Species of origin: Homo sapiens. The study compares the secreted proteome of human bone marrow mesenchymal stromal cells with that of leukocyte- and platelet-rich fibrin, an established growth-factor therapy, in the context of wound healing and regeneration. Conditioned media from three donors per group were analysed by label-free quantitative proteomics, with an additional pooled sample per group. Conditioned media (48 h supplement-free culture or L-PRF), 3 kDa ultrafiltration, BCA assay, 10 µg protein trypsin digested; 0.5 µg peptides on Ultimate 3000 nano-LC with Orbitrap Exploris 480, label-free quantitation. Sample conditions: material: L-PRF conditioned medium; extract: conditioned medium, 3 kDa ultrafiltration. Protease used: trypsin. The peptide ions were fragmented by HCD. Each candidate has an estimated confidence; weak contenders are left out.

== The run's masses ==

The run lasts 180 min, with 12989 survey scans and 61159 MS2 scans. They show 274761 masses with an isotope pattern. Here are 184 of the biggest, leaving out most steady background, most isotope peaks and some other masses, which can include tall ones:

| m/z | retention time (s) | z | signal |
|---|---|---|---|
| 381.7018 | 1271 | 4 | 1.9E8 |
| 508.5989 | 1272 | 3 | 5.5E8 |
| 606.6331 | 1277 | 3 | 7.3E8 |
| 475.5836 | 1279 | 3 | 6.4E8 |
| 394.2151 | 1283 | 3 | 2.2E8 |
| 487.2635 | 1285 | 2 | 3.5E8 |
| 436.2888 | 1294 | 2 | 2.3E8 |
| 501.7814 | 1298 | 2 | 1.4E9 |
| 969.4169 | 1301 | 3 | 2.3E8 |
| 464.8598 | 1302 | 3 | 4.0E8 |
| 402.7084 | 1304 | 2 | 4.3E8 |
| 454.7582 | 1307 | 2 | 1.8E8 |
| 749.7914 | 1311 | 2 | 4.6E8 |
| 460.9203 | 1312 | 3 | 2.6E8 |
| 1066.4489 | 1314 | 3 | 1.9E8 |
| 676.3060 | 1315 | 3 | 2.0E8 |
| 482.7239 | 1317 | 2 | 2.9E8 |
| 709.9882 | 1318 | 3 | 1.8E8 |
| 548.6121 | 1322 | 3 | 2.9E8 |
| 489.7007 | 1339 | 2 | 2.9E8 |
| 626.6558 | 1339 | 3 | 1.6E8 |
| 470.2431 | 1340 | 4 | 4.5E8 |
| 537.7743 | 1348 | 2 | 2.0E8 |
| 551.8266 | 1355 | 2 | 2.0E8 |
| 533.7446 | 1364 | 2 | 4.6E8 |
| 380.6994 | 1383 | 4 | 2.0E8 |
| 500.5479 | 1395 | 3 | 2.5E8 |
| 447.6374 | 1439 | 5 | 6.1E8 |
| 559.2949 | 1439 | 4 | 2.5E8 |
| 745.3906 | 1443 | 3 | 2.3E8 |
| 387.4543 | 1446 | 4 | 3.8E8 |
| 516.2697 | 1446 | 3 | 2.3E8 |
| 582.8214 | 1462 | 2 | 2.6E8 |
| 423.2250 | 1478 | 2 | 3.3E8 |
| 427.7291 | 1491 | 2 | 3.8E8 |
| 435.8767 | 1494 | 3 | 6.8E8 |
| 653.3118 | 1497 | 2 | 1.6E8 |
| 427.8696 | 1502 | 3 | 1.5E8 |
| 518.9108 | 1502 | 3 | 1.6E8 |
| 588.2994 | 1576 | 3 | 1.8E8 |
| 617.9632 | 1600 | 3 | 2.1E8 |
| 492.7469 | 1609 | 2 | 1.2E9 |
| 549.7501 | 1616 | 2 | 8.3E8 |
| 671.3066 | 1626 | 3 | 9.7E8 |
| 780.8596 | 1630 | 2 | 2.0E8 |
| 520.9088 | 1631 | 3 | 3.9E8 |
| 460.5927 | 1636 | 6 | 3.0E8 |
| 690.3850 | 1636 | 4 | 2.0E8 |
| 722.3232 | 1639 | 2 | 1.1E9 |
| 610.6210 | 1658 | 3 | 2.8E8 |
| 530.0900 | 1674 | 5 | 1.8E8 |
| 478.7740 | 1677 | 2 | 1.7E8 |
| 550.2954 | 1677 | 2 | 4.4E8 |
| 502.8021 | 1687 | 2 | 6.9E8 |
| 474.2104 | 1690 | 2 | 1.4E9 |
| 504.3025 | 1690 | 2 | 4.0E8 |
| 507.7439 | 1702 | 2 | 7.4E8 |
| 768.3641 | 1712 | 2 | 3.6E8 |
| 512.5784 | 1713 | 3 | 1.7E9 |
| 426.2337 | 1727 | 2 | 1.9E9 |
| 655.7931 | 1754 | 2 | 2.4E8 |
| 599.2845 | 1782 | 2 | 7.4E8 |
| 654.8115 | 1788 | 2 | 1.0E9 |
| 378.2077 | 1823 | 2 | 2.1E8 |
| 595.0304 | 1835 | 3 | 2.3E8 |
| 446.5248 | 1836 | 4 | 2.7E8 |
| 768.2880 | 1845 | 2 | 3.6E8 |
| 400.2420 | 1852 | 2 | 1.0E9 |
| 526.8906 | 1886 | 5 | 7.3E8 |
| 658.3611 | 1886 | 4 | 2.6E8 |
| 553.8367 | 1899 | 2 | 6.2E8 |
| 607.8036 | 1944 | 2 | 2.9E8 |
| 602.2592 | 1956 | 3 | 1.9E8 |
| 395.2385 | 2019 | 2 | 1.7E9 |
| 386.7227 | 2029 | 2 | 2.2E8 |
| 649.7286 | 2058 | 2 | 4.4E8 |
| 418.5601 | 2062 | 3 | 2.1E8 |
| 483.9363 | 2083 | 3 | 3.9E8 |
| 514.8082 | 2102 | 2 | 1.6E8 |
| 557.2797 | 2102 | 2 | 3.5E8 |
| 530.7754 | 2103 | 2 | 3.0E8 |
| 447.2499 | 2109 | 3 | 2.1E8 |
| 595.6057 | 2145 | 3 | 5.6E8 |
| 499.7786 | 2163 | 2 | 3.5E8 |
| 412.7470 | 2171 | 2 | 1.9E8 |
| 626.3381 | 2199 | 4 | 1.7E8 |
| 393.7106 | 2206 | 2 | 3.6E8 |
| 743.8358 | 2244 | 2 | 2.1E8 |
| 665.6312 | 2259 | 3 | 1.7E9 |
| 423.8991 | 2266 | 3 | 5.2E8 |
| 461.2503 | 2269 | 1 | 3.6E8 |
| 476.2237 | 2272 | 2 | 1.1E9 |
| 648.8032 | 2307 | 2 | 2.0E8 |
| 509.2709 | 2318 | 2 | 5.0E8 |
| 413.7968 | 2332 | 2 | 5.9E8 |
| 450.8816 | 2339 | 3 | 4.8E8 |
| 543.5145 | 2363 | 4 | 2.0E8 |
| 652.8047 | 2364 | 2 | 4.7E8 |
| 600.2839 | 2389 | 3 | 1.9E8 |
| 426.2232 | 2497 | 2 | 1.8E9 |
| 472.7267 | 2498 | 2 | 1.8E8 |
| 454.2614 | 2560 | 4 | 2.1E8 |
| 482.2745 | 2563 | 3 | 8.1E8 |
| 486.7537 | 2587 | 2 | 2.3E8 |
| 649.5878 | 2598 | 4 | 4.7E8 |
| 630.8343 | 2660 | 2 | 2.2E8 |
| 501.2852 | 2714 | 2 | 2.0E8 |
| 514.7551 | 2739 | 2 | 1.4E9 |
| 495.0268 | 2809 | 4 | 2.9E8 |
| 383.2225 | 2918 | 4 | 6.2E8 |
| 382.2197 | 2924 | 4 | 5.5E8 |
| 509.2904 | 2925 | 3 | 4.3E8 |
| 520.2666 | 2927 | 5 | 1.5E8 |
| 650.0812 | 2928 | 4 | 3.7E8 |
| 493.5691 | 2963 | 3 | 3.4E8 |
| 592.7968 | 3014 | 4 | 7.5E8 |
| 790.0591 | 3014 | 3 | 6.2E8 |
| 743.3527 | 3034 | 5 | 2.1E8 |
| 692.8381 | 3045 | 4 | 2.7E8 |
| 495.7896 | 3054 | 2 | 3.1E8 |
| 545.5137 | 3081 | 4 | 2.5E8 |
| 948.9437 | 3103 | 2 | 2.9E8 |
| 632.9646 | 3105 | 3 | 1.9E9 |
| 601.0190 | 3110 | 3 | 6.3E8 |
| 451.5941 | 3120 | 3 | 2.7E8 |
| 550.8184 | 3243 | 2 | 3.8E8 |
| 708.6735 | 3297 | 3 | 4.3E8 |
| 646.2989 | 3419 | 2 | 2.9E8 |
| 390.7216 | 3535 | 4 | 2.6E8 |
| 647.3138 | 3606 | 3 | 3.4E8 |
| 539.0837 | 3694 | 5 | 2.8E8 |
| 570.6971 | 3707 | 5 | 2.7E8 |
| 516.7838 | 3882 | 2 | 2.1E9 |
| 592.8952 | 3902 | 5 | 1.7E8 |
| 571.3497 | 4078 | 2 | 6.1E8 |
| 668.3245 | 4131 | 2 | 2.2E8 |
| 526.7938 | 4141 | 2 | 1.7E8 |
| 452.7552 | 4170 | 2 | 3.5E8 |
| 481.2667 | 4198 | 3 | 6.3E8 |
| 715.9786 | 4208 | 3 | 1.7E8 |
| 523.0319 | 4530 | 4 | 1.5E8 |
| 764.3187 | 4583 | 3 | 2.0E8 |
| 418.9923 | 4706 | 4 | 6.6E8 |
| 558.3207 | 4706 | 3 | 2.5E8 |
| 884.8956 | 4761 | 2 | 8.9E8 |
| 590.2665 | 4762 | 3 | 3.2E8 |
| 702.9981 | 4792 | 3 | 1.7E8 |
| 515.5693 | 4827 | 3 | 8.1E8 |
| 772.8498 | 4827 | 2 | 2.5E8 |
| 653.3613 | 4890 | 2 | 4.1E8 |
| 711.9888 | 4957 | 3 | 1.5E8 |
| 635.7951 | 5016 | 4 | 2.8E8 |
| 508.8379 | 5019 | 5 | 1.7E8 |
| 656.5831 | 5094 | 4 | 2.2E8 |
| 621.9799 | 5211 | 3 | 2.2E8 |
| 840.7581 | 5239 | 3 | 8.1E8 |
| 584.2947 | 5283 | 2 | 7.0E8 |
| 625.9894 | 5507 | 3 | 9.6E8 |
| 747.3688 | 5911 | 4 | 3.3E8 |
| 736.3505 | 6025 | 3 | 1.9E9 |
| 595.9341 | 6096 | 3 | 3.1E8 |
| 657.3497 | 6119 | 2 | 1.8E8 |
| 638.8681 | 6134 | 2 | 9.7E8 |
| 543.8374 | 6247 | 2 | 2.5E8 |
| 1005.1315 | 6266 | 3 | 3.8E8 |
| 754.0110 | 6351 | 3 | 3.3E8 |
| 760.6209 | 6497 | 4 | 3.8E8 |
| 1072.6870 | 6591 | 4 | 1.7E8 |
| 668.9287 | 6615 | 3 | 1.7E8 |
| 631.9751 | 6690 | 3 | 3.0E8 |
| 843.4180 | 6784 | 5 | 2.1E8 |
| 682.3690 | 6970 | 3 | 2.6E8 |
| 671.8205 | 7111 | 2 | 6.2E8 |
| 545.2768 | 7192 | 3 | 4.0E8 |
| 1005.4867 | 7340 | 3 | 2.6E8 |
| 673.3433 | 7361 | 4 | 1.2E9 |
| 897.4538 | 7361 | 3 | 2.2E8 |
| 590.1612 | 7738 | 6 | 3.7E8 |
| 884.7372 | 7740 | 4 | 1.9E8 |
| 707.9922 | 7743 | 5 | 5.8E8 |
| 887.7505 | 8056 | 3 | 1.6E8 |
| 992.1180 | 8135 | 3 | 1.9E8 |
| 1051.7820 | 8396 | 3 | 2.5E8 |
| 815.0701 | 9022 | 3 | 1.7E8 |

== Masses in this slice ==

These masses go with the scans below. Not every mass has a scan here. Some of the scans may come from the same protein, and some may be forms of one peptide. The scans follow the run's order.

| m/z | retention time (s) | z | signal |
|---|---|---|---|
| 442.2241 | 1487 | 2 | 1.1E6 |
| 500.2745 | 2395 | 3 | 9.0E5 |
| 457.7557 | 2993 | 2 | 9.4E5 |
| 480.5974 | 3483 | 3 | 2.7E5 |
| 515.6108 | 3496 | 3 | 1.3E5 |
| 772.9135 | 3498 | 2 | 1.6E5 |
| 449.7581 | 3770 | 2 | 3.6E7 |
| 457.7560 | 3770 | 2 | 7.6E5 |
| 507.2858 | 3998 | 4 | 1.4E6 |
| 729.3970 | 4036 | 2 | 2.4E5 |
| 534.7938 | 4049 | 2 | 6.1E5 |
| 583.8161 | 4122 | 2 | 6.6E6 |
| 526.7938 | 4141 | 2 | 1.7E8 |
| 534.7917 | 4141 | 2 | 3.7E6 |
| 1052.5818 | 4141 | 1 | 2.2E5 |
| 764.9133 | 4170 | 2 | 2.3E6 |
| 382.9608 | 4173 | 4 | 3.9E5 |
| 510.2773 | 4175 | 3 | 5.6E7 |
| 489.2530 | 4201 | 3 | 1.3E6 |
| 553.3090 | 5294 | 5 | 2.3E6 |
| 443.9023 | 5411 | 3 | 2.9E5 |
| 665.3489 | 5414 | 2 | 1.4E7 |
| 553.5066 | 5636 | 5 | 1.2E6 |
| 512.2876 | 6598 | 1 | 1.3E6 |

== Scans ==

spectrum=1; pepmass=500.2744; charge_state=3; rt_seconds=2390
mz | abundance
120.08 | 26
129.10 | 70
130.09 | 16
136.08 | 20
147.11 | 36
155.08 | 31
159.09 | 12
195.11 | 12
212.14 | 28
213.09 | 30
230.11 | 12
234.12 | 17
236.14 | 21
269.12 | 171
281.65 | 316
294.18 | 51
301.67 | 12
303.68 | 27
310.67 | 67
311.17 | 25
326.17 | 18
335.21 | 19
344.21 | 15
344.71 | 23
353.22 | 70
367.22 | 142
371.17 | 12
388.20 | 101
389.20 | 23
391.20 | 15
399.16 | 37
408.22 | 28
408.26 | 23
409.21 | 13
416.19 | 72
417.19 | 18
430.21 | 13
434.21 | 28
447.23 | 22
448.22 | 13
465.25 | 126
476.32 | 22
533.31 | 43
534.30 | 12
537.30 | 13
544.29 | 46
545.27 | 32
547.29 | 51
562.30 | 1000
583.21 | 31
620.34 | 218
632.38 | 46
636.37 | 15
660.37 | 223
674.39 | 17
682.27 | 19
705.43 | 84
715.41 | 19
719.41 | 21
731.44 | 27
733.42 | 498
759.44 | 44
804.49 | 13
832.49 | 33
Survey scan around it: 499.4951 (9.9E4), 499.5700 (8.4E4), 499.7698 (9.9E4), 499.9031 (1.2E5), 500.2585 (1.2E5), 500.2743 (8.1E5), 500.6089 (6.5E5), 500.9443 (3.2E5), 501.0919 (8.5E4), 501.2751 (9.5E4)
Best candidate: (cam)-MKPVPDLVPGNFK
Confidence: about even
Not ruled out: MKPVPD(cam)LVPGNFK (less likely)
The doubt is over which residue is modified.
Protein: Fibrinogen alpha chain (FGA, P02671), if the peptide is right
Peak identities, taking the likeliest candidate: y1 +K = 147.11; y2 +F = 294.18; y3 +N = 408.22; y4 +G = 465.25; y5 +P = 562.30; y5^2 = 281.65; y1-H2O = 129.10; y1-NH3 = 130.09; y3-NH3 = 391.20; y4-H2O = 447.23; y4-NH3 = 448.22; y5-NH3 = 545.27; internal PGN = 269.12; internal PDL = 326.17; internal PGNF = 416.19; immonium F = 120.08

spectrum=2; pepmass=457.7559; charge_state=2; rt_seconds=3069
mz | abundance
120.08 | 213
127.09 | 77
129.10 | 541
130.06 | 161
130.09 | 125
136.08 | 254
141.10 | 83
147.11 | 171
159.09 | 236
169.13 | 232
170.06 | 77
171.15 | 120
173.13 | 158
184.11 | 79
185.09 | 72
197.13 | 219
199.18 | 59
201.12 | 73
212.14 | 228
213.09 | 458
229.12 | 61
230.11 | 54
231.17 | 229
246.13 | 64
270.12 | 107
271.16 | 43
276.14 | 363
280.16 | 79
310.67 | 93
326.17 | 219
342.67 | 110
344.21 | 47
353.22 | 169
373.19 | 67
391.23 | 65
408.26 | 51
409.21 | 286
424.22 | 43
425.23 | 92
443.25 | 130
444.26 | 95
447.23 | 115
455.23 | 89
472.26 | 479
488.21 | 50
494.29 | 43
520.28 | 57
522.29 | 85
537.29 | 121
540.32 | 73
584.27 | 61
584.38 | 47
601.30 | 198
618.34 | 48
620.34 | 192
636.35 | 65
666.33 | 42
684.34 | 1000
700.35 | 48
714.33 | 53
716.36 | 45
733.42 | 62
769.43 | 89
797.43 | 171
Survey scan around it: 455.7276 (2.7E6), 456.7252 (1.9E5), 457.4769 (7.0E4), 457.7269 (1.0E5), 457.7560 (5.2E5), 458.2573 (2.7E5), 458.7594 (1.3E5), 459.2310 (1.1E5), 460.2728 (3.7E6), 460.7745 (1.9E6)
Best candidate: M(ox)KPVPDLV
Confidence: highly likely
Protein: Fibrinogen alpha chain (FGA, P02671)
Peak identities: y2 +LV = 231.17; y4 +PD = 443.25; b2 +M(ox)K = 276.14; b3 +P = 373.19; b4 +V = 472.26; b6 +PD = 684.34; b6^2 = 342.67; b7 +L = 797.43; y4-H2O = 425.23; b2-CH4SO = 212.14; b4-CH4SO = 408.26; b4-NH3 = 455.23; b6-CH4SO = 620.34; b6-H2O = 666.33; b7-CH4SO = 733.42; a4 = 444.26; a7 = 769.43; internal PDL = 326.17; internal PVPD = 409.21; internal PVPDL = 522.29

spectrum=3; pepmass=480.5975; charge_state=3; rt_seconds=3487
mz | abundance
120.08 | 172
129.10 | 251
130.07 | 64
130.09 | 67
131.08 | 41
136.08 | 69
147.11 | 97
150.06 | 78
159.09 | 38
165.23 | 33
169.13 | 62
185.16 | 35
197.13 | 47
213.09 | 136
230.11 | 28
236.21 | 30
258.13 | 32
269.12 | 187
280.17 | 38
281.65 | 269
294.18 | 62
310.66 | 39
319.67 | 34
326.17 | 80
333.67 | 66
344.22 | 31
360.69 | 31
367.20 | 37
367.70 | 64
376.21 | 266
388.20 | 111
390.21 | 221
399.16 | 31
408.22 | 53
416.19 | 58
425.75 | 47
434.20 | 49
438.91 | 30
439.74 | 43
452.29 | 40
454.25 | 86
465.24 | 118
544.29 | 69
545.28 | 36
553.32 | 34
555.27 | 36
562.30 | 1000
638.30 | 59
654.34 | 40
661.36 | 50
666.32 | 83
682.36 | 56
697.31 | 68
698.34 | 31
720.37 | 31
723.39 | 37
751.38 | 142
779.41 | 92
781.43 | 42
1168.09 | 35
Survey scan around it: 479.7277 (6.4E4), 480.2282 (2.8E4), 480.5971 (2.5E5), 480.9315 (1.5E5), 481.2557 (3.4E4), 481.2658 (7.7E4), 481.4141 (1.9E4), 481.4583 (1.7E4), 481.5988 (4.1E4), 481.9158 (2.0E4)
Best candidate: M(ox)KPVPD(-h2o)LVPGNFK
Confidence: more likely than not
Protein: Fibrinogen alpha chain (FGA, P02671), if the peptide is right
Peak identities: y1 +K = 147.11; y2 +F = 294.18; y3 +N = 408.22; y4 +G = 465.24; y5 +P = 562.30; y5^2 = 281.65; y6 +V = 661.36; b6 = 666.32; b6^2 = 333.67; b7 +L = 779.41; b7^2 = 390.21; b8^2 +V = 439.74; y1-H2O = 129.10; y1-NH3 = 130.09; y5-NH3 = 545.28; b2-H2O = 258.13; b4-H2O = 454.25; internal PV-CO = 169.13; internal PV = 197.13; internal PGN = 269.12; internal PGNF = 416.19; immonium F = 120.08

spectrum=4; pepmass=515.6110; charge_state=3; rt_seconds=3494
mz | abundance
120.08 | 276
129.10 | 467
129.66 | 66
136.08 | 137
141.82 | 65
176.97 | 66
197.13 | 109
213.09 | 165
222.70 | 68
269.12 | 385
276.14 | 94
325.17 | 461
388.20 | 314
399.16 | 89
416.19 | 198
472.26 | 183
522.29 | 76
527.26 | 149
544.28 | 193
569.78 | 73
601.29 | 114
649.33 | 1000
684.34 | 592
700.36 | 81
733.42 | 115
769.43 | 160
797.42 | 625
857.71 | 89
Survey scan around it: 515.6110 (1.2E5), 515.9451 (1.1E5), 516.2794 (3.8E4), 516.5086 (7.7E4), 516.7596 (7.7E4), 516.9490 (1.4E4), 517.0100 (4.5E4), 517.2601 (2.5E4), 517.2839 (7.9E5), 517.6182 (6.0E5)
Relative to scan 2, this peptide measures about 630.31 Da heavier. Shared peaks include that scan's b2, b4, b6 and b7.
Best candidate: M(ox)KPVPDLVPGNFKS
Confidence: highly likely
Protein: Fibrinogen alpha chain (FGA, P02671)
Peak identities: y6 = 649.33; y6^2 = 325.17; b2 +M(ox)K = 276.14; b4 +PV = 472.26; b6 +PD = 684.34; b7 +L = 797.42; b7-CH4SO = 733.42; a7 = 769.43; internal PV = 197.13; internal PD = 213.09; internal PGN = 269.12; internal PGNF = 416.19; internal PVPDL = 522.29; internal PGNFK = 544.28; immonium F = 120.08

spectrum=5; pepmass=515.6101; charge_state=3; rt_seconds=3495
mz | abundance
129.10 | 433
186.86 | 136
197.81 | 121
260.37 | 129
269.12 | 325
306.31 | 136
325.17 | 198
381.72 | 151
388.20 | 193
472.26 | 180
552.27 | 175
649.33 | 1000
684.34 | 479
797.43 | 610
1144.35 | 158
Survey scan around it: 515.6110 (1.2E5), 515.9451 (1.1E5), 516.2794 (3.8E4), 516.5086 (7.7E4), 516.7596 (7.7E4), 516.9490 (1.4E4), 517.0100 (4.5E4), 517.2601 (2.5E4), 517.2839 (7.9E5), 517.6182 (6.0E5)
Same precursor as scan 4 and at about the same time. Recurring here: that scan's b4, b6, b7, y6 and y6^2.
Best candidate: M(ox)KPVPDLVPGNFKS
Confidence: more likely than not
Not ruled out: MKP(ox)VPDLVPGNFKS (less likely)
The doubt is over which residue is modified.
Protein: Fibrinogen alpha chain (FGA, P02671)
Peak identities, taking the likeliest candidate: y5 = 552.27; y6 +P = 649.33; y6^2 = 325.17; b4 = 472.26; b6 +PD = 684.34; b7 +L = 797.43; internal PGN = 269.12

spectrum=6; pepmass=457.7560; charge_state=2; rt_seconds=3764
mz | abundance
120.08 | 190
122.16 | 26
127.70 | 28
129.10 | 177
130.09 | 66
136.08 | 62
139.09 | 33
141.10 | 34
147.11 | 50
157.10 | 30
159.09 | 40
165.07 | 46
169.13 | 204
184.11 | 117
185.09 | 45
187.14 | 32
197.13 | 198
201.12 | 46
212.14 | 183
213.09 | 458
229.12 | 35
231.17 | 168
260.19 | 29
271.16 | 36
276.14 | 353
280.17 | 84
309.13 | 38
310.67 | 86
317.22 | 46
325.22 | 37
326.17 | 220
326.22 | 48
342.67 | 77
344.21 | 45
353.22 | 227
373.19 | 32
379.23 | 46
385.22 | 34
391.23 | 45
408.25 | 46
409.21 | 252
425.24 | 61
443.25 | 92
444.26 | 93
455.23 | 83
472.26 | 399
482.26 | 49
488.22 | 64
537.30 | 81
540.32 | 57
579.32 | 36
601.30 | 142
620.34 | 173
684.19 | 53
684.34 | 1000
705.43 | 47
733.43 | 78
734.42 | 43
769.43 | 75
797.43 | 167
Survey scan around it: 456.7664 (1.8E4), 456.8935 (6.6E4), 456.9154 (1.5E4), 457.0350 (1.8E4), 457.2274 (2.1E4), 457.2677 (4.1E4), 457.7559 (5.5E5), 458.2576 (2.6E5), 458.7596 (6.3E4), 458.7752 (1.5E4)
Same precursor as scan 2, but 12 min later. Shared peaks include that scan's b2, b3, b4, b6, b6^2, b7, y2 and y4.
Best candidate: M(ox)KPVPDLV
Confidence: highly likely
Protein: Fibrinogen alpha chain (FGA, P02671)
Peak identities: y2 +LV = 231.17; y4 +PD = 443.25; b2 +M(ox)K = 276.14; b3 +P = 373.19; b4 +V = 472.26; b6 +PD = 684.34; b6^2 = 342.67; b7 +L = 797.43; y4-H2O = 425.24; b2-CH4SO = 212.14; b4-NH3 = 455.23; b6-CH4SO = 620.34; b7-CH4SO = 733.43; a7 = 769.43; internal KPV = 325.22; internal PDL = 326.17; internal PVPD = 409.21

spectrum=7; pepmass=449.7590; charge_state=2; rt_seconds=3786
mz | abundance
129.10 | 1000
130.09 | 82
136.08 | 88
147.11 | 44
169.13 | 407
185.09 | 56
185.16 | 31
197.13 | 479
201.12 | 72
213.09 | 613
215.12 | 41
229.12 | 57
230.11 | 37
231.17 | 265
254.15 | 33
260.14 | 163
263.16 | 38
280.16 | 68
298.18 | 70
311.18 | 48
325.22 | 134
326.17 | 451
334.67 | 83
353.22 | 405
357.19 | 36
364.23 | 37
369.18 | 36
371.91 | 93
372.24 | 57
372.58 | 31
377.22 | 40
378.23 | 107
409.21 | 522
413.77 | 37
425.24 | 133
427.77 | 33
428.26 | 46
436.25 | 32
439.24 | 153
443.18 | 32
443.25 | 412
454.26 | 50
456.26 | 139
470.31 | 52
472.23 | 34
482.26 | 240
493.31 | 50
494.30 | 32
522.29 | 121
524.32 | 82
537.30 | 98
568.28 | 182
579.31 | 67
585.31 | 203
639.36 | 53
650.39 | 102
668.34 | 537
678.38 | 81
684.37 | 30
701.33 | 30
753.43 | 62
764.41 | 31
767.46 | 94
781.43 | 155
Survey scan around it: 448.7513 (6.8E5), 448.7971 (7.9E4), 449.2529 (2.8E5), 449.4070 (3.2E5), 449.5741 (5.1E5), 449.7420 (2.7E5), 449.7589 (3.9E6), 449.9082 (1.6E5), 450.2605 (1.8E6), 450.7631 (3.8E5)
Against scan 2, the neutral mass is about 15.99 Da lighter. Recurring here: that scan's y2 and y4. Shifted by that mass, divided by the ion's charge: scan 2's b2 to 260.14, b4 to 456.26, b6 to 668.34, b6^2 to 334.67, b7 to 781.43.
Best candidate: MKPVPDLV
Confidence: almost certain
Protein: Fibrinogen alpha chain (FGA, P02671)
Peak identities: y2 +LV = 231.17; y4 +PD = 443.25; y7 +KPV = 767.46; b2 +MK = 260.14; b4 +PV = 456.26; b6 +PD = 668.34; b6^2 = 334.67; b7 +L = 781.43; y4-H2O = 425.24; b4-NH3 = 439.24; b7-NH3 = 764.41; a7 = 753.43; internal KPV = 325.22; internal PDL = 326.17; internal PVPD = 409.21; internal PVPDL = 522.29

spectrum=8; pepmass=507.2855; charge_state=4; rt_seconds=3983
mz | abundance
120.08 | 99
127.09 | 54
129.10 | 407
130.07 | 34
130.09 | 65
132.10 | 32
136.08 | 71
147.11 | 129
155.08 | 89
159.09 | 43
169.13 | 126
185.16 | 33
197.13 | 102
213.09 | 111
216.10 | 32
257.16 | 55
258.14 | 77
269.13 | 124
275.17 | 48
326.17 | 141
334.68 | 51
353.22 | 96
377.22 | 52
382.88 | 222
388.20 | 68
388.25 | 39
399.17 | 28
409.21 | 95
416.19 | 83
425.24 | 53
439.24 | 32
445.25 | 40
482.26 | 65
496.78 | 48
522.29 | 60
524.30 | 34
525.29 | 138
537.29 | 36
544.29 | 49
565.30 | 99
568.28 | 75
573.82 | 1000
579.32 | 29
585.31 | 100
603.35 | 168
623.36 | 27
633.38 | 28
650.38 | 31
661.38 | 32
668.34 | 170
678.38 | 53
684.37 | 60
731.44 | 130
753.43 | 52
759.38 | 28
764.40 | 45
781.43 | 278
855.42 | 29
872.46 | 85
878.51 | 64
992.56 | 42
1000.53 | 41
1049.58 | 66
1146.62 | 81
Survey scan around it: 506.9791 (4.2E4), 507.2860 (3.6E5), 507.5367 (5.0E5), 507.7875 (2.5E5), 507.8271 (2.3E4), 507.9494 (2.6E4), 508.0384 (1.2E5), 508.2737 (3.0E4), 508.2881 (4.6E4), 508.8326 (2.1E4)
Compared with scan 7, this peptide measures about 1127.61 Da heavier. The peaks in common include scan 7's b6, b6^2 and b7.
Best candidate: MKPVPDLVPGNFKSQLQK
Confidence: almost certain
Protein: Fibrinogen alpha chain (FGA, P02671)
Peak identities: y1 +K = 147.11; y2 +Q = 275.17; y3 +L = 388.25; y5 +SQ = 603.35; y6 +K = 731.44; y7 +F = 878.51; y8 +N = 992.56; y8^2 = 496.78; y9 +G = 1049.58; y9^2 = 525.29; y10 +P = 1146.62; y10^2 = 573.82; y10^3 = 382.88; y11^2 +V = 623.36; b6 = 668.34; b6^2 = 334.68; b7 +L = 781.43; y1-H2O = 129.10; y1-NH3 = 130.09; y2-H2O = 257.16; y2-NH3 = 258.14; y10-NH3^2 = 565.30; b4-NH3 = 439.24; b7-NH3 = 764.40; a7 = 753.43; internal PG-CO = 127.09; internal PG = 155.08; internal PV-CO = 169.13; internal PV = 197.13; internal PD = 213.09; internal SQ = 216.10; internal PGN = 269.13; internal PDL = 326.17; internal PVPD = 409.21; internal VPDL = 425.24; internal PVPDL = 522.29; internal PGNFK = 544.29; internal PDLVPG = 579.32; immonium F = 120.08

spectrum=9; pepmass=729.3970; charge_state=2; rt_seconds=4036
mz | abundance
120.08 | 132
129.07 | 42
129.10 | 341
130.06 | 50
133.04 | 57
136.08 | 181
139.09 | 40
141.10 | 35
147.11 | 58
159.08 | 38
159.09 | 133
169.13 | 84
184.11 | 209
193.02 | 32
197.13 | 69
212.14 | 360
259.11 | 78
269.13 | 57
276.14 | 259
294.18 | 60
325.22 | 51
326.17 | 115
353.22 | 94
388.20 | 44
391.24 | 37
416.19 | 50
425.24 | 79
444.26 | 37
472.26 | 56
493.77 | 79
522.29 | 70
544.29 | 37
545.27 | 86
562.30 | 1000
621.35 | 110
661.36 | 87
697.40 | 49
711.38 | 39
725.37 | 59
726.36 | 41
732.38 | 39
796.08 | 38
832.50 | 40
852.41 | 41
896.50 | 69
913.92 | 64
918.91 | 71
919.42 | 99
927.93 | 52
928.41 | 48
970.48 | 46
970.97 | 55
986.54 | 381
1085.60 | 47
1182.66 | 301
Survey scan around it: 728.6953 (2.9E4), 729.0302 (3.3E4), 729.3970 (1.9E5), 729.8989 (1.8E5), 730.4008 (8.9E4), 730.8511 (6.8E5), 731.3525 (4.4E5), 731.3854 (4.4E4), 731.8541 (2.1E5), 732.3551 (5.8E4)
Compared with scan 4, this peptide measures about 87.03 Da lighter. Shared peaks include that scan's b2 and b4. Moved by the same mass: that scan's y6 to 562.30 (y5 here).
Best candidate: M(ox)KPVPDLVPGNFK
Confidence: almost certain
Protein: Fibrinogen alpha chain (FGA, P02671)
Peak identities: y1 +K = 147.11; y2 +F = 294.18; y5 +PGN = 562.30; y9 = 986.54; y9^2 = 493.77; y10 +V = 1085.60; y11 +P = 1182.66; b2 +M(ox)K = 276.14; b4 +PV = 472.26; b8 = 896.50; y1-H2O = 129.10; y5-NH3 = 545.27; b2-CH4SO = 212.14; b2-NH3 = 259.11; a4 = 444.26; precursor-CH4SO^2 = 697.40; internal PV-CO = 169.13; internal PV = 197.13; internal PGN = 269.13; internal KPV = 325.22; internal PDL = 326.17; internal PGNF = 416.19; internal VPDL = 425.24; internal PVPDL = 522.29; immonium F = 120.08

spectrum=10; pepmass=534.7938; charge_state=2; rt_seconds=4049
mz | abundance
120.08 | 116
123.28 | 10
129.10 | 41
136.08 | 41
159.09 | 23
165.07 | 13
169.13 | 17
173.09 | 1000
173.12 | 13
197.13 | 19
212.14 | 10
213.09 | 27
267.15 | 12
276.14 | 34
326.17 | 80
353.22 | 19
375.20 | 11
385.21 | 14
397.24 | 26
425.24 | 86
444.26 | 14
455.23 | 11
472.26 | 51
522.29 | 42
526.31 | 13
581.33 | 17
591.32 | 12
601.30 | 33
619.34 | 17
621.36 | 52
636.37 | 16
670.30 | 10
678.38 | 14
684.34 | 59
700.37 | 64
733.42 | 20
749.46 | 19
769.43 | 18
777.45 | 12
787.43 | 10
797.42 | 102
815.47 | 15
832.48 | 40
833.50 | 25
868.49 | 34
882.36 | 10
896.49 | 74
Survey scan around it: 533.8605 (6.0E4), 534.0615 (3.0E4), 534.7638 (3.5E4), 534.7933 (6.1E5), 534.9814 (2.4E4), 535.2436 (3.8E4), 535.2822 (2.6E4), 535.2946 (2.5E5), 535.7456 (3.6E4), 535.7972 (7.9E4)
Against scan 6, the neutral mass is about 154.08 Da heavier. Recurring here: that scan's b2, b4, b6 and b7.
Best candidate: M(ox)KPVPDLVPG
Confidence: highly likely
Protein: Fibrinogen alpha chain (FGA, P02671)
Peak identities: y2 +PG = 173.09; b2 +M(ox)K = 276.14; b4 +PV = 472.26; b6 +PD = 684.34; b7 +L = 797.42; b8 +V = 896.49; y7-H2O = 678.38; b2-CH4SO = 212.14; b4-NH3 = 455.23; b7-CH4SO = 733.42; a4 = 444.26; a7 = 769.43; a8 = 868.49; internal PV-CO = 169.13; internal PV = 197.13; internal PD = 213.09; internal PDL = 326.17; internal VPDL = 425.24; internal PVPDL = 522.29; internal PVPDLV = 621.36

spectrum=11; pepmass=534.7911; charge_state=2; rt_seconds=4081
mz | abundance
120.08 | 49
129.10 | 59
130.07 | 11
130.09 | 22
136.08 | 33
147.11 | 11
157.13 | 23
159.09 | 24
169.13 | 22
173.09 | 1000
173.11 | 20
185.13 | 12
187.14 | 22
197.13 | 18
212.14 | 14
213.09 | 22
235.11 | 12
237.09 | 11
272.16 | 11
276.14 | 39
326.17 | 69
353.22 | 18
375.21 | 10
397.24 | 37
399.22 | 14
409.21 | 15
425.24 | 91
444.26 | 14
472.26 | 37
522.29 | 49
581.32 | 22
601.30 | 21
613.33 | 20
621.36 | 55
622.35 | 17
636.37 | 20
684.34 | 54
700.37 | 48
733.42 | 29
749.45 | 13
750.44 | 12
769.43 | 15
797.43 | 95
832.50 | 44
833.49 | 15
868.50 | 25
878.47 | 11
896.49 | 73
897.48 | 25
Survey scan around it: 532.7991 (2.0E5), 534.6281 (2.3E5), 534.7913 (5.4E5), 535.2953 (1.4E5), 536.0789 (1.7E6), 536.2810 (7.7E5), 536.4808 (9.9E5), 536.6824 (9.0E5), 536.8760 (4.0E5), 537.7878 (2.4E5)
The same precursor as scan 10. Recurring here: that scan's b2, b4, b6, b7, b8 and y2.
Best candidate: M(ox)KPVPDLVPG
Confidence: highly likely
Protein: Fibrinogen alpha chain (FGA, P02671)
Peak identities: y2 +PG = 173.09; y3 +V = 272.16; b2 +M(ox)K = 276.14; b4 +PV = 472.26; b6 +PD = 684.34; b7 +L = 797.43; b7^2 = 399.22; b8 +V = 896.49; b2-CH4SO = 212.14; b7-CH4SO = 733.42; b8-H2O = 878.47; a4 = 444.26; a7 = 769.43; a8 = 868.50; internal PV-CO = 169.13; internal PV = 197.13; internal PD = 213.09; internal PDL = 326.17; internal PVPD = 409.21; internal VPDL = 425.24; internal PVPDL = 522.29; internal PVPDLV = 621.36

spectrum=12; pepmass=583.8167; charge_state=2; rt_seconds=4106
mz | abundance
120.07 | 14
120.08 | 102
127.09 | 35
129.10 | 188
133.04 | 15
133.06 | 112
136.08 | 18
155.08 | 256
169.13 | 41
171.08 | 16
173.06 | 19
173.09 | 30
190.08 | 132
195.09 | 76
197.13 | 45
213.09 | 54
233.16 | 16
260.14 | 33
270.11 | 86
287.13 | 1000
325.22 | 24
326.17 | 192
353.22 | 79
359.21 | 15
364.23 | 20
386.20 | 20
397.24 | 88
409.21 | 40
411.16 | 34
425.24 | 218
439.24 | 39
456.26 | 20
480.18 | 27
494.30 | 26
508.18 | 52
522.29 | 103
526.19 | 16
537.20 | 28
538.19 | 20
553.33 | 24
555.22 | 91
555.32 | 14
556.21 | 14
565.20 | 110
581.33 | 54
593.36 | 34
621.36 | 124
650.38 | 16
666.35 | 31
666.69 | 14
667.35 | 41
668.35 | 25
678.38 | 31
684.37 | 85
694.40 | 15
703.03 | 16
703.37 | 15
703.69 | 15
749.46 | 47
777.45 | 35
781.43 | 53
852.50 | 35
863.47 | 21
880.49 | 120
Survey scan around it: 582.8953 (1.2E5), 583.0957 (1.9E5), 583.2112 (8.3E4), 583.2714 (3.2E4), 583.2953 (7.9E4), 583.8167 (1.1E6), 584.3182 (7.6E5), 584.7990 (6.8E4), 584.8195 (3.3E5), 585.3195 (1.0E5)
Against scan 7, this peptide measures about 268.12 Da heavier. Recurring here: that scan's b2, b4, b6 and b7.
Best candidate: MKPVPDLVPGN
Confidence: almost certain
Protein: Fibrinogen alpha chain (FGA, P02671)
Peak identities: y1 +N = 133.06; y2 +G = 190.08; y3 +P = 287.13; y4 +V = 386.20; b2 +MK = 260.14; b4 +PV = 456.26; b6 +PD = 668.35; b7 +L = 781.43; b8 +V = 880.49; y2-NH3 = 173.06; y3-NH3 = 270.11; b4-NH3 = 439.24; b8-NH3 = 863.47; a8 = 852.50; internal KPV = 325.22; internal PDL = 326.17; internal PVPD = 409.21; internal VPDL = 425.24; internal PVPDL = 522.29; internal PVPDLV = 621.36

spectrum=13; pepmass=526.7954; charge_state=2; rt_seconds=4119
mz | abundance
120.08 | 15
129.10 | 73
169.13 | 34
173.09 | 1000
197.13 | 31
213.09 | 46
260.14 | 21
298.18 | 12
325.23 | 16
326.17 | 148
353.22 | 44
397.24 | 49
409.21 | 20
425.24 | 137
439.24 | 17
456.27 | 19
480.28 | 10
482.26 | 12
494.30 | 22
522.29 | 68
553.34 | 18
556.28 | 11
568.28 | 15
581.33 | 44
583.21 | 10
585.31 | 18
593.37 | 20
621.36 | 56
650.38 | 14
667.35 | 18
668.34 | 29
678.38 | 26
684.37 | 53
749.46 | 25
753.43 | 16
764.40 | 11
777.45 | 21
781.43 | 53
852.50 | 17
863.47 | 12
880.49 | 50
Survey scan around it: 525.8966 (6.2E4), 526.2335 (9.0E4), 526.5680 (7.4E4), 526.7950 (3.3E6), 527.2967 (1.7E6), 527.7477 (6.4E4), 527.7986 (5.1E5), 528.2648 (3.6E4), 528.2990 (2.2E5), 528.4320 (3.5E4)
Compared with scan 11, the neutral mass is about 15.99 Da lighter. Shared peaks include that scan's y2. Moved by the same mass: that scan's b2 to 260.14, b4 to 456.27, b6 to 668.34, b7 to 781.43, b8 to 880.49.
Best candidate: MKPVPDLVPG
Confidence: almost certain
Protein: Fibrinogen alpha chain (FGA, P02671)
Peak identities: y2 +PG = 173.09; b2 +MK = 260.14; b4 +PV = 456.27; b6 +PD = 668.34; b7 +L = 781.43; b8 +V = 880.49; y5-H2O = 482.26; y7-H2O = 678.38; b4-NH3 = 439.24; b7-NH3 = 764.40; b8-NH3 = 863.47; a7 = 753.43; a8 = 852.50; internal PV-CO = 169.13; internal PV = 197.13; internal PD = 213.09; internal KPV = 325.23; internal PDL = 326.17; internal PVPD = 409.21; internal VPDL = 425.24; internal PVPDL = 522.29; internal PVPDLV = 621.36

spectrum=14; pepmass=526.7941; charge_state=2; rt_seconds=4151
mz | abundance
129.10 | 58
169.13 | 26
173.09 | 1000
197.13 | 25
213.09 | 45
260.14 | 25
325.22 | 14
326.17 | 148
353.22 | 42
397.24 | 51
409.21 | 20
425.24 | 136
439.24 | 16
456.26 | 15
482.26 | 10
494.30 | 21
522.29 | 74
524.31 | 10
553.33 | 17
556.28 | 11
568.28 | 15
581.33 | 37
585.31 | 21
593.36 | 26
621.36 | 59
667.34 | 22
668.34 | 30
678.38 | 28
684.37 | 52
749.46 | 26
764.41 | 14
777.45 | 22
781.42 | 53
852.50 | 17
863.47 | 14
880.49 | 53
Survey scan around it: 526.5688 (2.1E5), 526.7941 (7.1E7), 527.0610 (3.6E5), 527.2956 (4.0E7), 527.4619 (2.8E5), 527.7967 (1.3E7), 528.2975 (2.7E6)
Same precursor as scan 13. Shared peaks include scan 13's b2, b4, b6, b7, b8 and y2.
Best candidate: MKPVPDLVPG
Confidence: almost certain
Protein: Fibrinogen alpha chain (FGA, P02671)
Peak identities: y2 +PG = 173.09; b2 +MK = 260.14; b4 +PV = 456.26; b6 +PD = 668.34; b7 +L = 781.42; b8 +V = 880.49; y5-H2O = 482.26; y7-H2O = 678.38; b4-NH3 = 439.24; b8-NH3 = 863.47; a8 = 852.50; internal PV-CO = 169.13; internal PV = 197.13; internal PD = 213.09; internal KPV = 325.22; internal PDL = 326.17; internal PVPD = 409.21; internal VPDL = 425.24; internal PVPDL = 522.29; internal PVPDLV = 621.36

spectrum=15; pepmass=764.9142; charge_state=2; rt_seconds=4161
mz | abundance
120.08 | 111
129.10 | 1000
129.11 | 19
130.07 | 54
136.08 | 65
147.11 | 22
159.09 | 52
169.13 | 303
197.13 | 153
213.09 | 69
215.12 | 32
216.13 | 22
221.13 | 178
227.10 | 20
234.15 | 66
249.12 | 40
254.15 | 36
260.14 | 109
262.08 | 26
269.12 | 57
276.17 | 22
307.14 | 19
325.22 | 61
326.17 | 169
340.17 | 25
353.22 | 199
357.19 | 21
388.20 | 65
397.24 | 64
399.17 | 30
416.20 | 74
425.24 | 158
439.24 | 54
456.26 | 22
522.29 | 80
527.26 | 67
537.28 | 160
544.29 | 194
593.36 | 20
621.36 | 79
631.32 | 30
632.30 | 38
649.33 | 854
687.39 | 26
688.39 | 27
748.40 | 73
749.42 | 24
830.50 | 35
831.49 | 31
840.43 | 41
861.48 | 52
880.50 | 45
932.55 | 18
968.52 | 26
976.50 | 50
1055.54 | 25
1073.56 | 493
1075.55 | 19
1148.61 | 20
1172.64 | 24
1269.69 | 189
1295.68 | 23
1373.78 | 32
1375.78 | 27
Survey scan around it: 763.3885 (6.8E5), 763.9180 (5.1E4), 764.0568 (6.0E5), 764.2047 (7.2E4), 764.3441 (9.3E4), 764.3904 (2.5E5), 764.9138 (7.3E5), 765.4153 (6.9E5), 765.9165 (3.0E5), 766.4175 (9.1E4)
Compared with scan 4, this peptide measures about 16.00 Da lighter. Shared peaks include scan 4's y6. Moved by the same mass: that scan's b2 to 260.14, b4 to 456.26.
Best candidate: MKPVPDLVPGNFKS
Confidence: almost certain
Protein: Fibrinogen alpha chain (FGA, P02671)
Peak identities: y2 +KS = 234.15; y6 = 649.33; y7 +V = 748.40; y8 +L = 861.48; y9 +D = 976.50; y10 +P = 1073.56; y10^2 = 537.28; y11 +V = 1172.64; y12 +P = 1269.69; b2 +MK = 260.14; b3 +P = 357.19; b4 +V = 456.26; b8 = 880.50; b11 +PGN = 1148.61; b12 +F = 1295.68; y2-H2O = 216.13; y6-H2O = 631.32; y6-NH3 = 632.30; y10-H2O = 1055.54; b3-NH3 = 340.17; b4-NH3 = 439.24; internal PV-CO = 169.13; internal PV = 197.13; internal PD = 213.09; internal VPG = 254.15; internal PGN = 269.12; internal FK = 276.17; internal KPV = 325.22; internal PDL = 326.17; internal PGNF = 416.20; internal VPDL = 425.24; internal PVPDL = 522.29; internal PGNFK = 544.29; internal PVPDLV = 621.36; immonium F = 120.08

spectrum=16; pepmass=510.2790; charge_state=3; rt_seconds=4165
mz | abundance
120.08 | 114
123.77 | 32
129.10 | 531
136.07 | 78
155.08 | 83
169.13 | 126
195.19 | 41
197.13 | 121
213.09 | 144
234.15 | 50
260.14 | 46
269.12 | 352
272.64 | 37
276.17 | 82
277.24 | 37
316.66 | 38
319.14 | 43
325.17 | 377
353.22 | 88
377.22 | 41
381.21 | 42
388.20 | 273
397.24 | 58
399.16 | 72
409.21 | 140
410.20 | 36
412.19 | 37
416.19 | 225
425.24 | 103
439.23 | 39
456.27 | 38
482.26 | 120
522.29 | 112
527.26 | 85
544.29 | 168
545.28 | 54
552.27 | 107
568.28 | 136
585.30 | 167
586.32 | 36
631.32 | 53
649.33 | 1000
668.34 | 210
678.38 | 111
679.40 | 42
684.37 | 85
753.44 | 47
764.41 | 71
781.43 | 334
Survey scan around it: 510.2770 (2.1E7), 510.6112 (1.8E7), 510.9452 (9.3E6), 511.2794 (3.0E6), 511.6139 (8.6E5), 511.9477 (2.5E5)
The same neutral mass as scan 15, at another charge and at about the same time. The peaks in common include scan 15's b2, b4, y2 and y6.
Best candidate: MKPVPDLVPGNFKS
Confidence: almost certain
Protein: Fibrinogen alpha chain (FGA, P02671)
Peak identities: y2 +KS = 234.15; y3 +F = 381.21; y5 +GN = 552.27; y6 +P = 649.33; y6^2 = 325.17; b2 +MK = 260.14; b4 +PV = 456.27; b6 +PD = 668.34; b7 +L = 781.43; y6-H2O = 631.32; y6-NH3^2 = 316.66; b4-NH3 = 439.23; b7-NH3 = 764.41; internal PGN = 269.12; internal GNF = 319.14; internal PVPD = 409.21; internal PGNF = 416.19; internal VPDL = 425.24; internal PVPDL = 522.29; internal PGNFK = 544.29; immonium F = 120.08

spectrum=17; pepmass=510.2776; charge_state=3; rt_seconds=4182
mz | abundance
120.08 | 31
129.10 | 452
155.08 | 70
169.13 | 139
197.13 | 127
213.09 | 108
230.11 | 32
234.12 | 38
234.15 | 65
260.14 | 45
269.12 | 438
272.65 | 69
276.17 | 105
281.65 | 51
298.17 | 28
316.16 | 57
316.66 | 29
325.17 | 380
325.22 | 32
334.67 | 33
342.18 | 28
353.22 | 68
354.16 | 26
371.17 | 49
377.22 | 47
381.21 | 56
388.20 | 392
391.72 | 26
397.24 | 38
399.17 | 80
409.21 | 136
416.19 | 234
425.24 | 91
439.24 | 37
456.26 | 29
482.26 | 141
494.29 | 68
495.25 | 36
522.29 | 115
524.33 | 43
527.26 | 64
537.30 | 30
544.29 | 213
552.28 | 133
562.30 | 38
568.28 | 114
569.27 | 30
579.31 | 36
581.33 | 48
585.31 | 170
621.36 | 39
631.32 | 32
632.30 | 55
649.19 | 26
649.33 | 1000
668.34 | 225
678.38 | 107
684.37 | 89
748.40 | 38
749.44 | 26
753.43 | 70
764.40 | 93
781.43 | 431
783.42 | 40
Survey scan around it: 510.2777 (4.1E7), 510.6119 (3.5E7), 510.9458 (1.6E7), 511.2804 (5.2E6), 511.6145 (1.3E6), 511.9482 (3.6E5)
Same neutral mass as scan 15, at another charge and at about the same time. The peaks in common include scan 15's b2, b4, y2, y6 and y7.
Best candidate: MKPVPDLVPGNFKS
Confidence: almost certain
Protein: Fibrinogen alpha chain (FGA, P02671)
Peak identities: y2 +KS = 234.15; y3 +F = 381.21; y4 +N = 495.25; y5 +G = 552.28; y6 +P = 649.33; y6^2 = 325.17; y7 +V = 748.40; b2 +MK = 260.14; b4 +PV = 456.26; b6 +PD = 668.34; b6^2 = 334.67; b7 +L = 781.43; y6-H2O = 631.32; y6-NH3 = 632.30; y6-H2O^2 = 316.16; y6-NH3^2 = 316.66; b4-NH3 = 439.24; b7-NH3 = 764.40; a7 = 753.43; internal PGN = 269.12; internal PVPD = 409.21; internal PGNF = 416.19; internal VPDL = 425.24; internal PVPDL = 522.29; internal PGNFK = 544.29; internal PVPDLV = 621.36; immonium F = 120.08

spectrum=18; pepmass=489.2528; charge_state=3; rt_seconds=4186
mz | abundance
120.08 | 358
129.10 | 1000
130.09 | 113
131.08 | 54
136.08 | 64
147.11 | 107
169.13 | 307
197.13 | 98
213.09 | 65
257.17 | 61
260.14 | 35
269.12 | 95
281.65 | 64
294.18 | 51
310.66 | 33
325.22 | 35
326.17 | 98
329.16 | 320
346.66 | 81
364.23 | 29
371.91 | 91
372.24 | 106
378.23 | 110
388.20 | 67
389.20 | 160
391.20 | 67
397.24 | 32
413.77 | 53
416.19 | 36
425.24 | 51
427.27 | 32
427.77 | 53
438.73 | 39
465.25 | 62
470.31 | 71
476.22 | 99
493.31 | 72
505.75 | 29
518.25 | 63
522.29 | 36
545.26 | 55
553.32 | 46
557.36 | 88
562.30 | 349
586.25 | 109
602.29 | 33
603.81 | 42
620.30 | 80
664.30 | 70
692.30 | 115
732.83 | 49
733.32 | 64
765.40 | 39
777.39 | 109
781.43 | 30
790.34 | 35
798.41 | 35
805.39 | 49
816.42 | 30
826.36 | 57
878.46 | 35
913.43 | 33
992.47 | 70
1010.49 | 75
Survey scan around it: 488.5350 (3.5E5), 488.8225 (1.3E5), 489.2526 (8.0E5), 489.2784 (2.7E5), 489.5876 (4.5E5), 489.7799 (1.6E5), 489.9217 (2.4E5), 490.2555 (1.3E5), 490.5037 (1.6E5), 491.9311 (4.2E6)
Against scan 9, the neutral mass is about 7.96 Da heavier. Recurring here: that scan's y1, y2 and y5.
Best candidate: MKPVPDLVPGNFK with an aluminium ion in place of three protons (+23.958 Da); the site is not settled
Confidence: highly likely
Protein: Fibrinogen alpha chain (FGA, P02671)
Peak identities: y1 +K = 147.11; y2 +F = 294.18; y4 +GN = 465.25; y5 +P = 562.30; y5^2 = 281.65; y8 +D(al)LV = 913.43; y9 +P = 1010.49; y9^2 = 505.75; y11^2 +PV = 603.81; b2 +MK = 260.14; b5 +PVP = 553.32; b6 +D(al) = 692.30; b6^2 = 346.66; b7 +L = 805.39; y1-H2O = 129.10; y1-NH3 = 130.09; y3-NH3 = 391.20; y9-H2O = 992.47; a6 = 664.30; a7 = 777.39; internal PGN = 269.12; internal KPV = 325.22; internal PGNF = 416.19; immonium F = 120.08

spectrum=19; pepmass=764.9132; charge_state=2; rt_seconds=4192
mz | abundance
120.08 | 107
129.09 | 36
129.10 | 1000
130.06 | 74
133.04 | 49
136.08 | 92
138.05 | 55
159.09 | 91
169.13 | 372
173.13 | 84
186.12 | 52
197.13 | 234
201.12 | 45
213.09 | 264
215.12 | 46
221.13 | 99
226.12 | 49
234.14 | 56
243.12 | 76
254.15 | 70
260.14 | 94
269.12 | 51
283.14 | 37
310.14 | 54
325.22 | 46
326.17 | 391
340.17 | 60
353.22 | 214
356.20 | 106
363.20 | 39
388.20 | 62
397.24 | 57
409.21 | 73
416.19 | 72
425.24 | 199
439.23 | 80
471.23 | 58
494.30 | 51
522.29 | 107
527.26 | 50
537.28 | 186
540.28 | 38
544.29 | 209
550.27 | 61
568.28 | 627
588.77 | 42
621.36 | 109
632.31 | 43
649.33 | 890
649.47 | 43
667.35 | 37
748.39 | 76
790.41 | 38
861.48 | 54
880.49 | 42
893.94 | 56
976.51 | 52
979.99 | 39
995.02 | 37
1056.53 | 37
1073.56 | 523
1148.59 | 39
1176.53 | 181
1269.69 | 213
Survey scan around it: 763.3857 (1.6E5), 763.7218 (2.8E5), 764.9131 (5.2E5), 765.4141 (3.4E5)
The same neutral mass as scan 17, at another charge and at about the same time. The peaks in common include scan 17's b2, y2, y6 and y7.
Best candidate: MKPVPDLVPGNFKS
Confidence: almost certain
Protein: Fibrinogen alpha chain (FGA, P02671)
Peak identities: y2 +KS = 234.14; y6 = 649.33; y7 +V = 748.39; y8 +L = 861.48; y9 +D = 976.51; y10 +P = 1073.56; y10^2 = 537.28; y12 +PV = 1269.69; b2 +MK = 260.14; b8 = 880.49; y3-H2O = 363.20; y6-NH3 = 632.31; y10-NH3 = 1056.53; b2-NH3 = 243.12; b3-NH3 = 340.17; b4-NH3 = 439.23; internal VPG = 254.15; internal PGN = 269.12; internal KPV = 325.22; internal PDL = 326.17; internal PVPD = 409.21; internal PGNF = 416.19; internal VPDL = 425.24; internal PVPDL = 522.29; internal PGNFK = 544.29; internal PVPDLV = 621.36; immonium F = 120.08

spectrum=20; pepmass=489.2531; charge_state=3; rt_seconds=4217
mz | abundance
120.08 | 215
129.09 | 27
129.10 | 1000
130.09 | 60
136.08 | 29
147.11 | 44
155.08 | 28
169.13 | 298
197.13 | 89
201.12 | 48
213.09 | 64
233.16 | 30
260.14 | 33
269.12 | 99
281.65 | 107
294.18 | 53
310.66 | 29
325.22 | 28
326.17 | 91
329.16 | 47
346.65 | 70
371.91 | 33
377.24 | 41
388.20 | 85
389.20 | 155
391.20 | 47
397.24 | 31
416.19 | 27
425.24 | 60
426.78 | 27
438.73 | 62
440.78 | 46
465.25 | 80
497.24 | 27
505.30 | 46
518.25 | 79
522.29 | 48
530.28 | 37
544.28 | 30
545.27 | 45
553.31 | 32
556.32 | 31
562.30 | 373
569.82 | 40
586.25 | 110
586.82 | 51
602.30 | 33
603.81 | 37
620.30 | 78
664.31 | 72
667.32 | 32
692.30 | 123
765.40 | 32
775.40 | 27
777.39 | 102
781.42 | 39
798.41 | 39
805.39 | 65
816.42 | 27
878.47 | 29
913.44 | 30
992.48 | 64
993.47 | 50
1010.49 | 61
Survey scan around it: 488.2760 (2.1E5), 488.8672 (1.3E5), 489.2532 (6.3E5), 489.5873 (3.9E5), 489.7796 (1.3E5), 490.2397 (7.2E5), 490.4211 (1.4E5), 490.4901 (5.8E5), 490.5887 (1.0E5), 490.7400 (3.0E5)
Same precursor as scan 18. Shared peaks include scan 18's y1, y2, y4, y5, y5^2, y8, y9 and y11^2.
Best candidate: MKPVPDLVPGNFK + an aluminium ion in place of three protons (+23.958 Da) (site open)
Confidence: highly likely
Protein: Fibrinogen alpha chain (FGA, P02671)
Peak identities: y1 +K = 147.11; y2 +F = 294.18; y4 +GN = 465.25; y5 +P = 562.30; y5^2 = 281.65; y8 +D(al)LV = 913.44; y9 +P = 1010.49; y11^2 +PV = 603.81; b2 +MK = 260.14; b5 +PVP = 553.31; b6 +D(al) = 692.30; b6^2 = 346.65; b7 +L = 805.39; y1-H2O = 129.10; y1-NH3 = 130.09; y3-NH3 = 391.20; y5-NH3 = 545.27; y9-H2O = 992.48; y9-NH3 = 993.47; y9-NH3^2 = 497.24; a7 = 777.39; internal PGN = 269.12; internal KPV = 325.22; internal PGNF = 416.19; immonium F = 120.08

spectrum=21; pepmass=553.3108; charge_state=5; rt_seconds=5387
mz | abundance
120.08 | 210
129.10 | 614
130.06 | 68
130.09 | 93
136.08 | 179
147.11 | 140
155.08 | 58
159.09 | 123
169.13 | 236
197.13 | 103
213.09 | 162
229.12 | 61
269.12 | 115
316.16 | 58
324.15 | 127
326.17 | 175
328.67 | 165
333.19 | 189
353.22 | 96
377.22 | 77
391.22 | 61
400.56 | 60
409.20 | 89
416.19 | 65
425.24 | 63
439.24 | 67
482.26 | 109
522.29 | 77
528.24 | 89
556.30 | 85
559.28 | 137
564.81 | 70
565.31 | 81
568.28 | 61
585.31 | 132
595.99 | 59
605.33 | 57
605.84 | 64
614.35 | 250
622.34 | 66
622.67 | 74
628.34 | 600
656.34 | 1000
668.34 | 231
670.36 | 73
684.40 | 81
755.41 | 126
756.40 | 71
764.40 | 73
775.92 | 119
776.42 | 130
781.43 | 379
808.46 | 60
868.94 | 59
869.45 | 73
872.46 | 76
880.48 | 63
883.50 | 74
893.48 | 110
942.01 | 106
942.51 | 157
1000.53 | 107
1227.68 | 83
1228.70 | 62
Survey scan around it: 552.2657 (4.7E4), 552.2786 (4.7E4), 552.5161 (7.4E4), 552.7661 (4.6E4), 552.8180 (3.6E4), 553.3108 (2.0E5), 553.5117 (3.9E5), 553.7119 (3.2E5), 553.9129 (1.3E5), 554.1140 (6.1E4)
Relative to scan 8, the neutral mass is about 736.40 Da heavier. Recurring here: scan 8's b6, b7 and y1. Moved by the same mass, divided by the ion's charge: that scan's y9^2 to 893.48 (y15^2 here), y10^2 to 942.01 (y16^2 here), y10^3 to 628.34 (y16^3 here).
Best candidate: MKPVPDLVPGNFKSQLQKVPPEWK
Confidence: highly likely
Protein: Fibrinogen alpha chain (FGA, P02671)
Peak identities: y1 +K = 147.11; y2 +W = 333.19; y4 +PE = 559.28; y5 +P = 656.34; y5^2 = 328.67; y6 +V = 755.41; y7 +K = 883.50; y11^2 = 670.36; y15^2 = 893.48; y15^3 = 595.99; y16^2 +P = 942.01; y16^3 = 628.34; b6 = 668.34; b7 +L = 781.43; b7^2 = 391.22; b8 +V = 880.48; y1-H2O = 129.10; y1-NH3 = 130.09; y2-NH3 = 316.16; b4-NH3 = 439.24; b7-NH3 = 764.40; internal PG = 155.08; internal PV-CO = 169.13; internal PV = 197.13; internal PD = 213.09; internal DL = 229.12; internal PGN = 269.12; internal PPE = 324.15; internal PDL = 326.17; internal PVPD = 409.20; internal PGNF = 416.19; internal VPDL = 425.24; internal PVPDL = 522.29; immonium F = 120.08; immonium W = 159.09; y16^2+i = 942.51

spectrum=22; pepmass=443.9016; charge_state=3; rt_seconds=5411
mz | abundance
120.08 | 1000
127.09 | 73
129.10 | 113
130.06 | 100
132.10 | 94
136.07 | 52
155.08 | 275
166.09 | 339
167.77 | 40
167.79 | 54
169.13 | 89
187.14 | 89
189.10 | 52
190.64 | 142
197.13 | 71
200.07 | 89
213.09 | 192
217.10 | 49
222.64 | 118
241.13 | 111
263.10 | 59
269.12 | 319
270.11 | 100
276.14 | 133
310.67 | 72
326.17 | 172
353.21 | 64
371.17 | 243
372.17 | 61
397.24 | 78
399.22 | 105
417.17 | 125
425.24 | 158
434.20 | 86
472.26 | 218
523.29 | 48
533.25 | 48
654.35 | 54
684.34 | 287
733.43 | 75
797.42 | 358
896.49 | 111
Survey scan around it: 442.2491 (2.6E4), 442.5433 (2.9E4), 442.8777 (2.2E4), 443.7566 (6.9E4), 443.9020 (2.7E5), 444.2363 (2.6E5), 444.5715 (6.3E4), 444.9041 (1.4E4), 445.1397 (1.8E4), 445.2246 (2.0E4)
Compared with scan 9, the neutral mass is about 128.10 Da lighter. Recurring here: scan 9's b2, b4 and b8. Shifted by that mass: that scan's y2 to 166.09 (y1 here), y5 to 434.20 (y4 here).
Best candidate: M(ox)KPVPDLVPGNF
Confidence: almost certain
Protein: Fibrinogen alpha chain (FGA, P02671)
Peak identities: y1 +F = 166.09; y4 +PGN = 434.20; b2 +M(ox)K = 276.14; b4 +PV = 472.26; b6 +PD = 684.34; b7 +L = 797.42; b7^2 = 399.22; b8 +V = 896.49; y2-NH3 = 263.10; y4-NH3 = 417.17; b7-CH4SO = 733.43; internal PG-CO = 127.09; internal PG = 155.08; internal PV-CO = 169.13; internal PV = 197.13; internal PD = 213.09; internal PGN = 269.12; internal PDL = 326.17; internal VPDL = 425.24; immonium F = 120.08

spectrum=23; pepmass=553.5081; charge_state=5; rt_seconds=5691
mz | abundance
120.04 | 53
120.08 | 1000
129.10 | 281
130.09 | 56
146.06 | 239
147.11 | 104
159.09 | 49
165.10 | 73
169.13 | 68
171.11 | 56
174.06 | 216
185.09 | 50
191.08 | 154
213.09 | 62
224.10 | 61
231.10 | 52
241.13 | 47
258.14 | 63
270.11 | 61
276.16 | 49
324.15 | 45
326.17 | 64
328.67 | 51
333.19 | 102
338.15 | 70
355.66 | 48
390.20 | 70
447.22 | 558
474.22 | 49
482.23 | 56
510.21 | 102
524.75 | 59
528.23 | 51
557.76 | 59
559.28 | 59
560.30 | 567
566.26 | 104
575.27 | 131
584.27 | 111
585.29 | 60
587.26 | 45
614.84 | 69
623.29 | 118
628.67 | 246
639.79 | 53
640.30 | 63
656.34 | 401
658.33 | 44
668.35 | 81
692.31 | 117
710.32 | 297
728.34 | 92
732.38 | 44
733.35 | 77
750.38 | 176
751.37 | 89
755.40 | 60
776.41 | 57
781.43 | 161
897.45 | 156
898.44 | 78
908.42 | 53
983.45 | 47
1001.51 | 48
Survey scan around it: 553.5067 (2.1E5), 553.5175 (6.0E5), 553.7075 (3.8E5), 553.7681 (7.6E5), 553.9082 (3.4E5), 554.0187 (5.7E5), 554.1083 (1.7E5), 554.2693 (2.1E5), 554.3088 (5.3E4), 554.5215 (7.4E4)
Best candidate: MKPVPDLVPGNFKSQLQKVPPEWK via the M+1 peak
Confidence: highly likely
Protein: Fibrinogen alpha chain (FGA, P02671)
Peak identities: y1 +K = 147.11; y2 +W = 333.19; y4 +PE = 559.28; y5 +P = 656.34; y5^2 = 328.67; y6 +V = 755.40; b6 = 668.35; b7 +L = 781.43; y1-H2O = 129.10; y1-NH3 = 130.09; internal PPE = 324.15; internal PDL = 326.17; immonium F = 120.08; immonium W = 159.09

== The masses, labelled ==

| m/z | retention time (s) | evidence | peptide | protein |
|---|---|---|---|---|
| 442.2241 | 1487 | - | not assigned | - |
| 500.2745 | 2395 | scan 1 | (cam)-MKPVPDLVPGNFK (uncertain) | FGA, if the peptide is right |
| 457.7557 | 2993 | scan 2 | M(ox)KPVPDLV | FGA |
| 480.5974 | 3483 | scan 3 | M(ox)KPVPD(-h2o)LVPGNFK (uncertain) | FGA, if the peptide is right |
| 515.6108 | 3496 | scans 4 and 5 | M(ox)KPVPDLVPGNFKS | FGA |
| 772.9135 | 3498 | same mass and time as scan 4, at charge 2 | M(ox)KPVPDLVPGNFKS | FGA |
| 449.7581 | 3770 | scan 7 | MKPVPDLV | FGA |
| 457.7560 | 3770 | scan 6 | M(ox)KPVPDLV | FGA |
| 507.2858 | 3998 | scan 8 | MKPVPDLVPGNFKSQLQK | FGA |
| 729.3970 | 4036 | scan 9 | M(ox)KPVPDLVPGNFK | FGA |
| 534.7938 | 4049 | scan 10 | M(ox)KPVPDLVPG | FGA |
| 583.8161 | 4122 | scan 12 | MKPVPDLVPGN | FGA |
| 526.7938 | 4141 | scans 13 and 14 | MKPVPDLVPG | FGA |
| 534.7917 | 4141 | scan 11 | M(ox)KPVPDLVPG | FGA |
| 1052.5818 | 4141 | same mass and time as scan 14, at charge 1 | MKPVPDLVPG | FGA |
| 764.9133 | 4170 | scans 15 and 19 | MKPVPDLVPGNFKS | FGA |
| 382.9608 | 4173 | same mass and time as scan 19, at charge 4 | MKPVPDLVPGNFKS | FGA |
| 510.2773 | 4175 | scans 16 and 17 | MKPVPDLVPGNFKS | FGA |
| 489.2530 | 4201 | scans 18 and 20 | MKPVPDLVPGNFK with an aluminium ion in place of three protons (+23.958 Da); the site is not settled | FGA |
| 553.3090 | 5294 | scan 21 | MKPVPDLVPGNFKSQLQKVPPEWK | FGA |
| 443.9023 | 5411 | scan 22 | M(ox)KPVPDLVPGNF | FGA |
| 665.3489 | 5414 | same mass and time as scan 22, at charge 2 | M(ox)KPVPDLVPGNF | FGA |
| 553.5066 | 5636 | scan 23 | MKPVPDLVPGNFKSQLQKVPPEWK via the M+1 peak | FGA |
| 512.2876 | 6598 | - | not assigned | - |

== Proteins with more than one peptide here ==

- Scans 2, 4, 5, 6, 7, 8, 9, 10, 11, 12, 13, 14, 15, 16, 17, 18, 19, 20, 21, 22 and 23: 8 peptides of Fibrinogen alpha chain (FGA, P02671). These scans cover residues 226-249 of its 866 residues. Scans 1 and 3 may belong here too.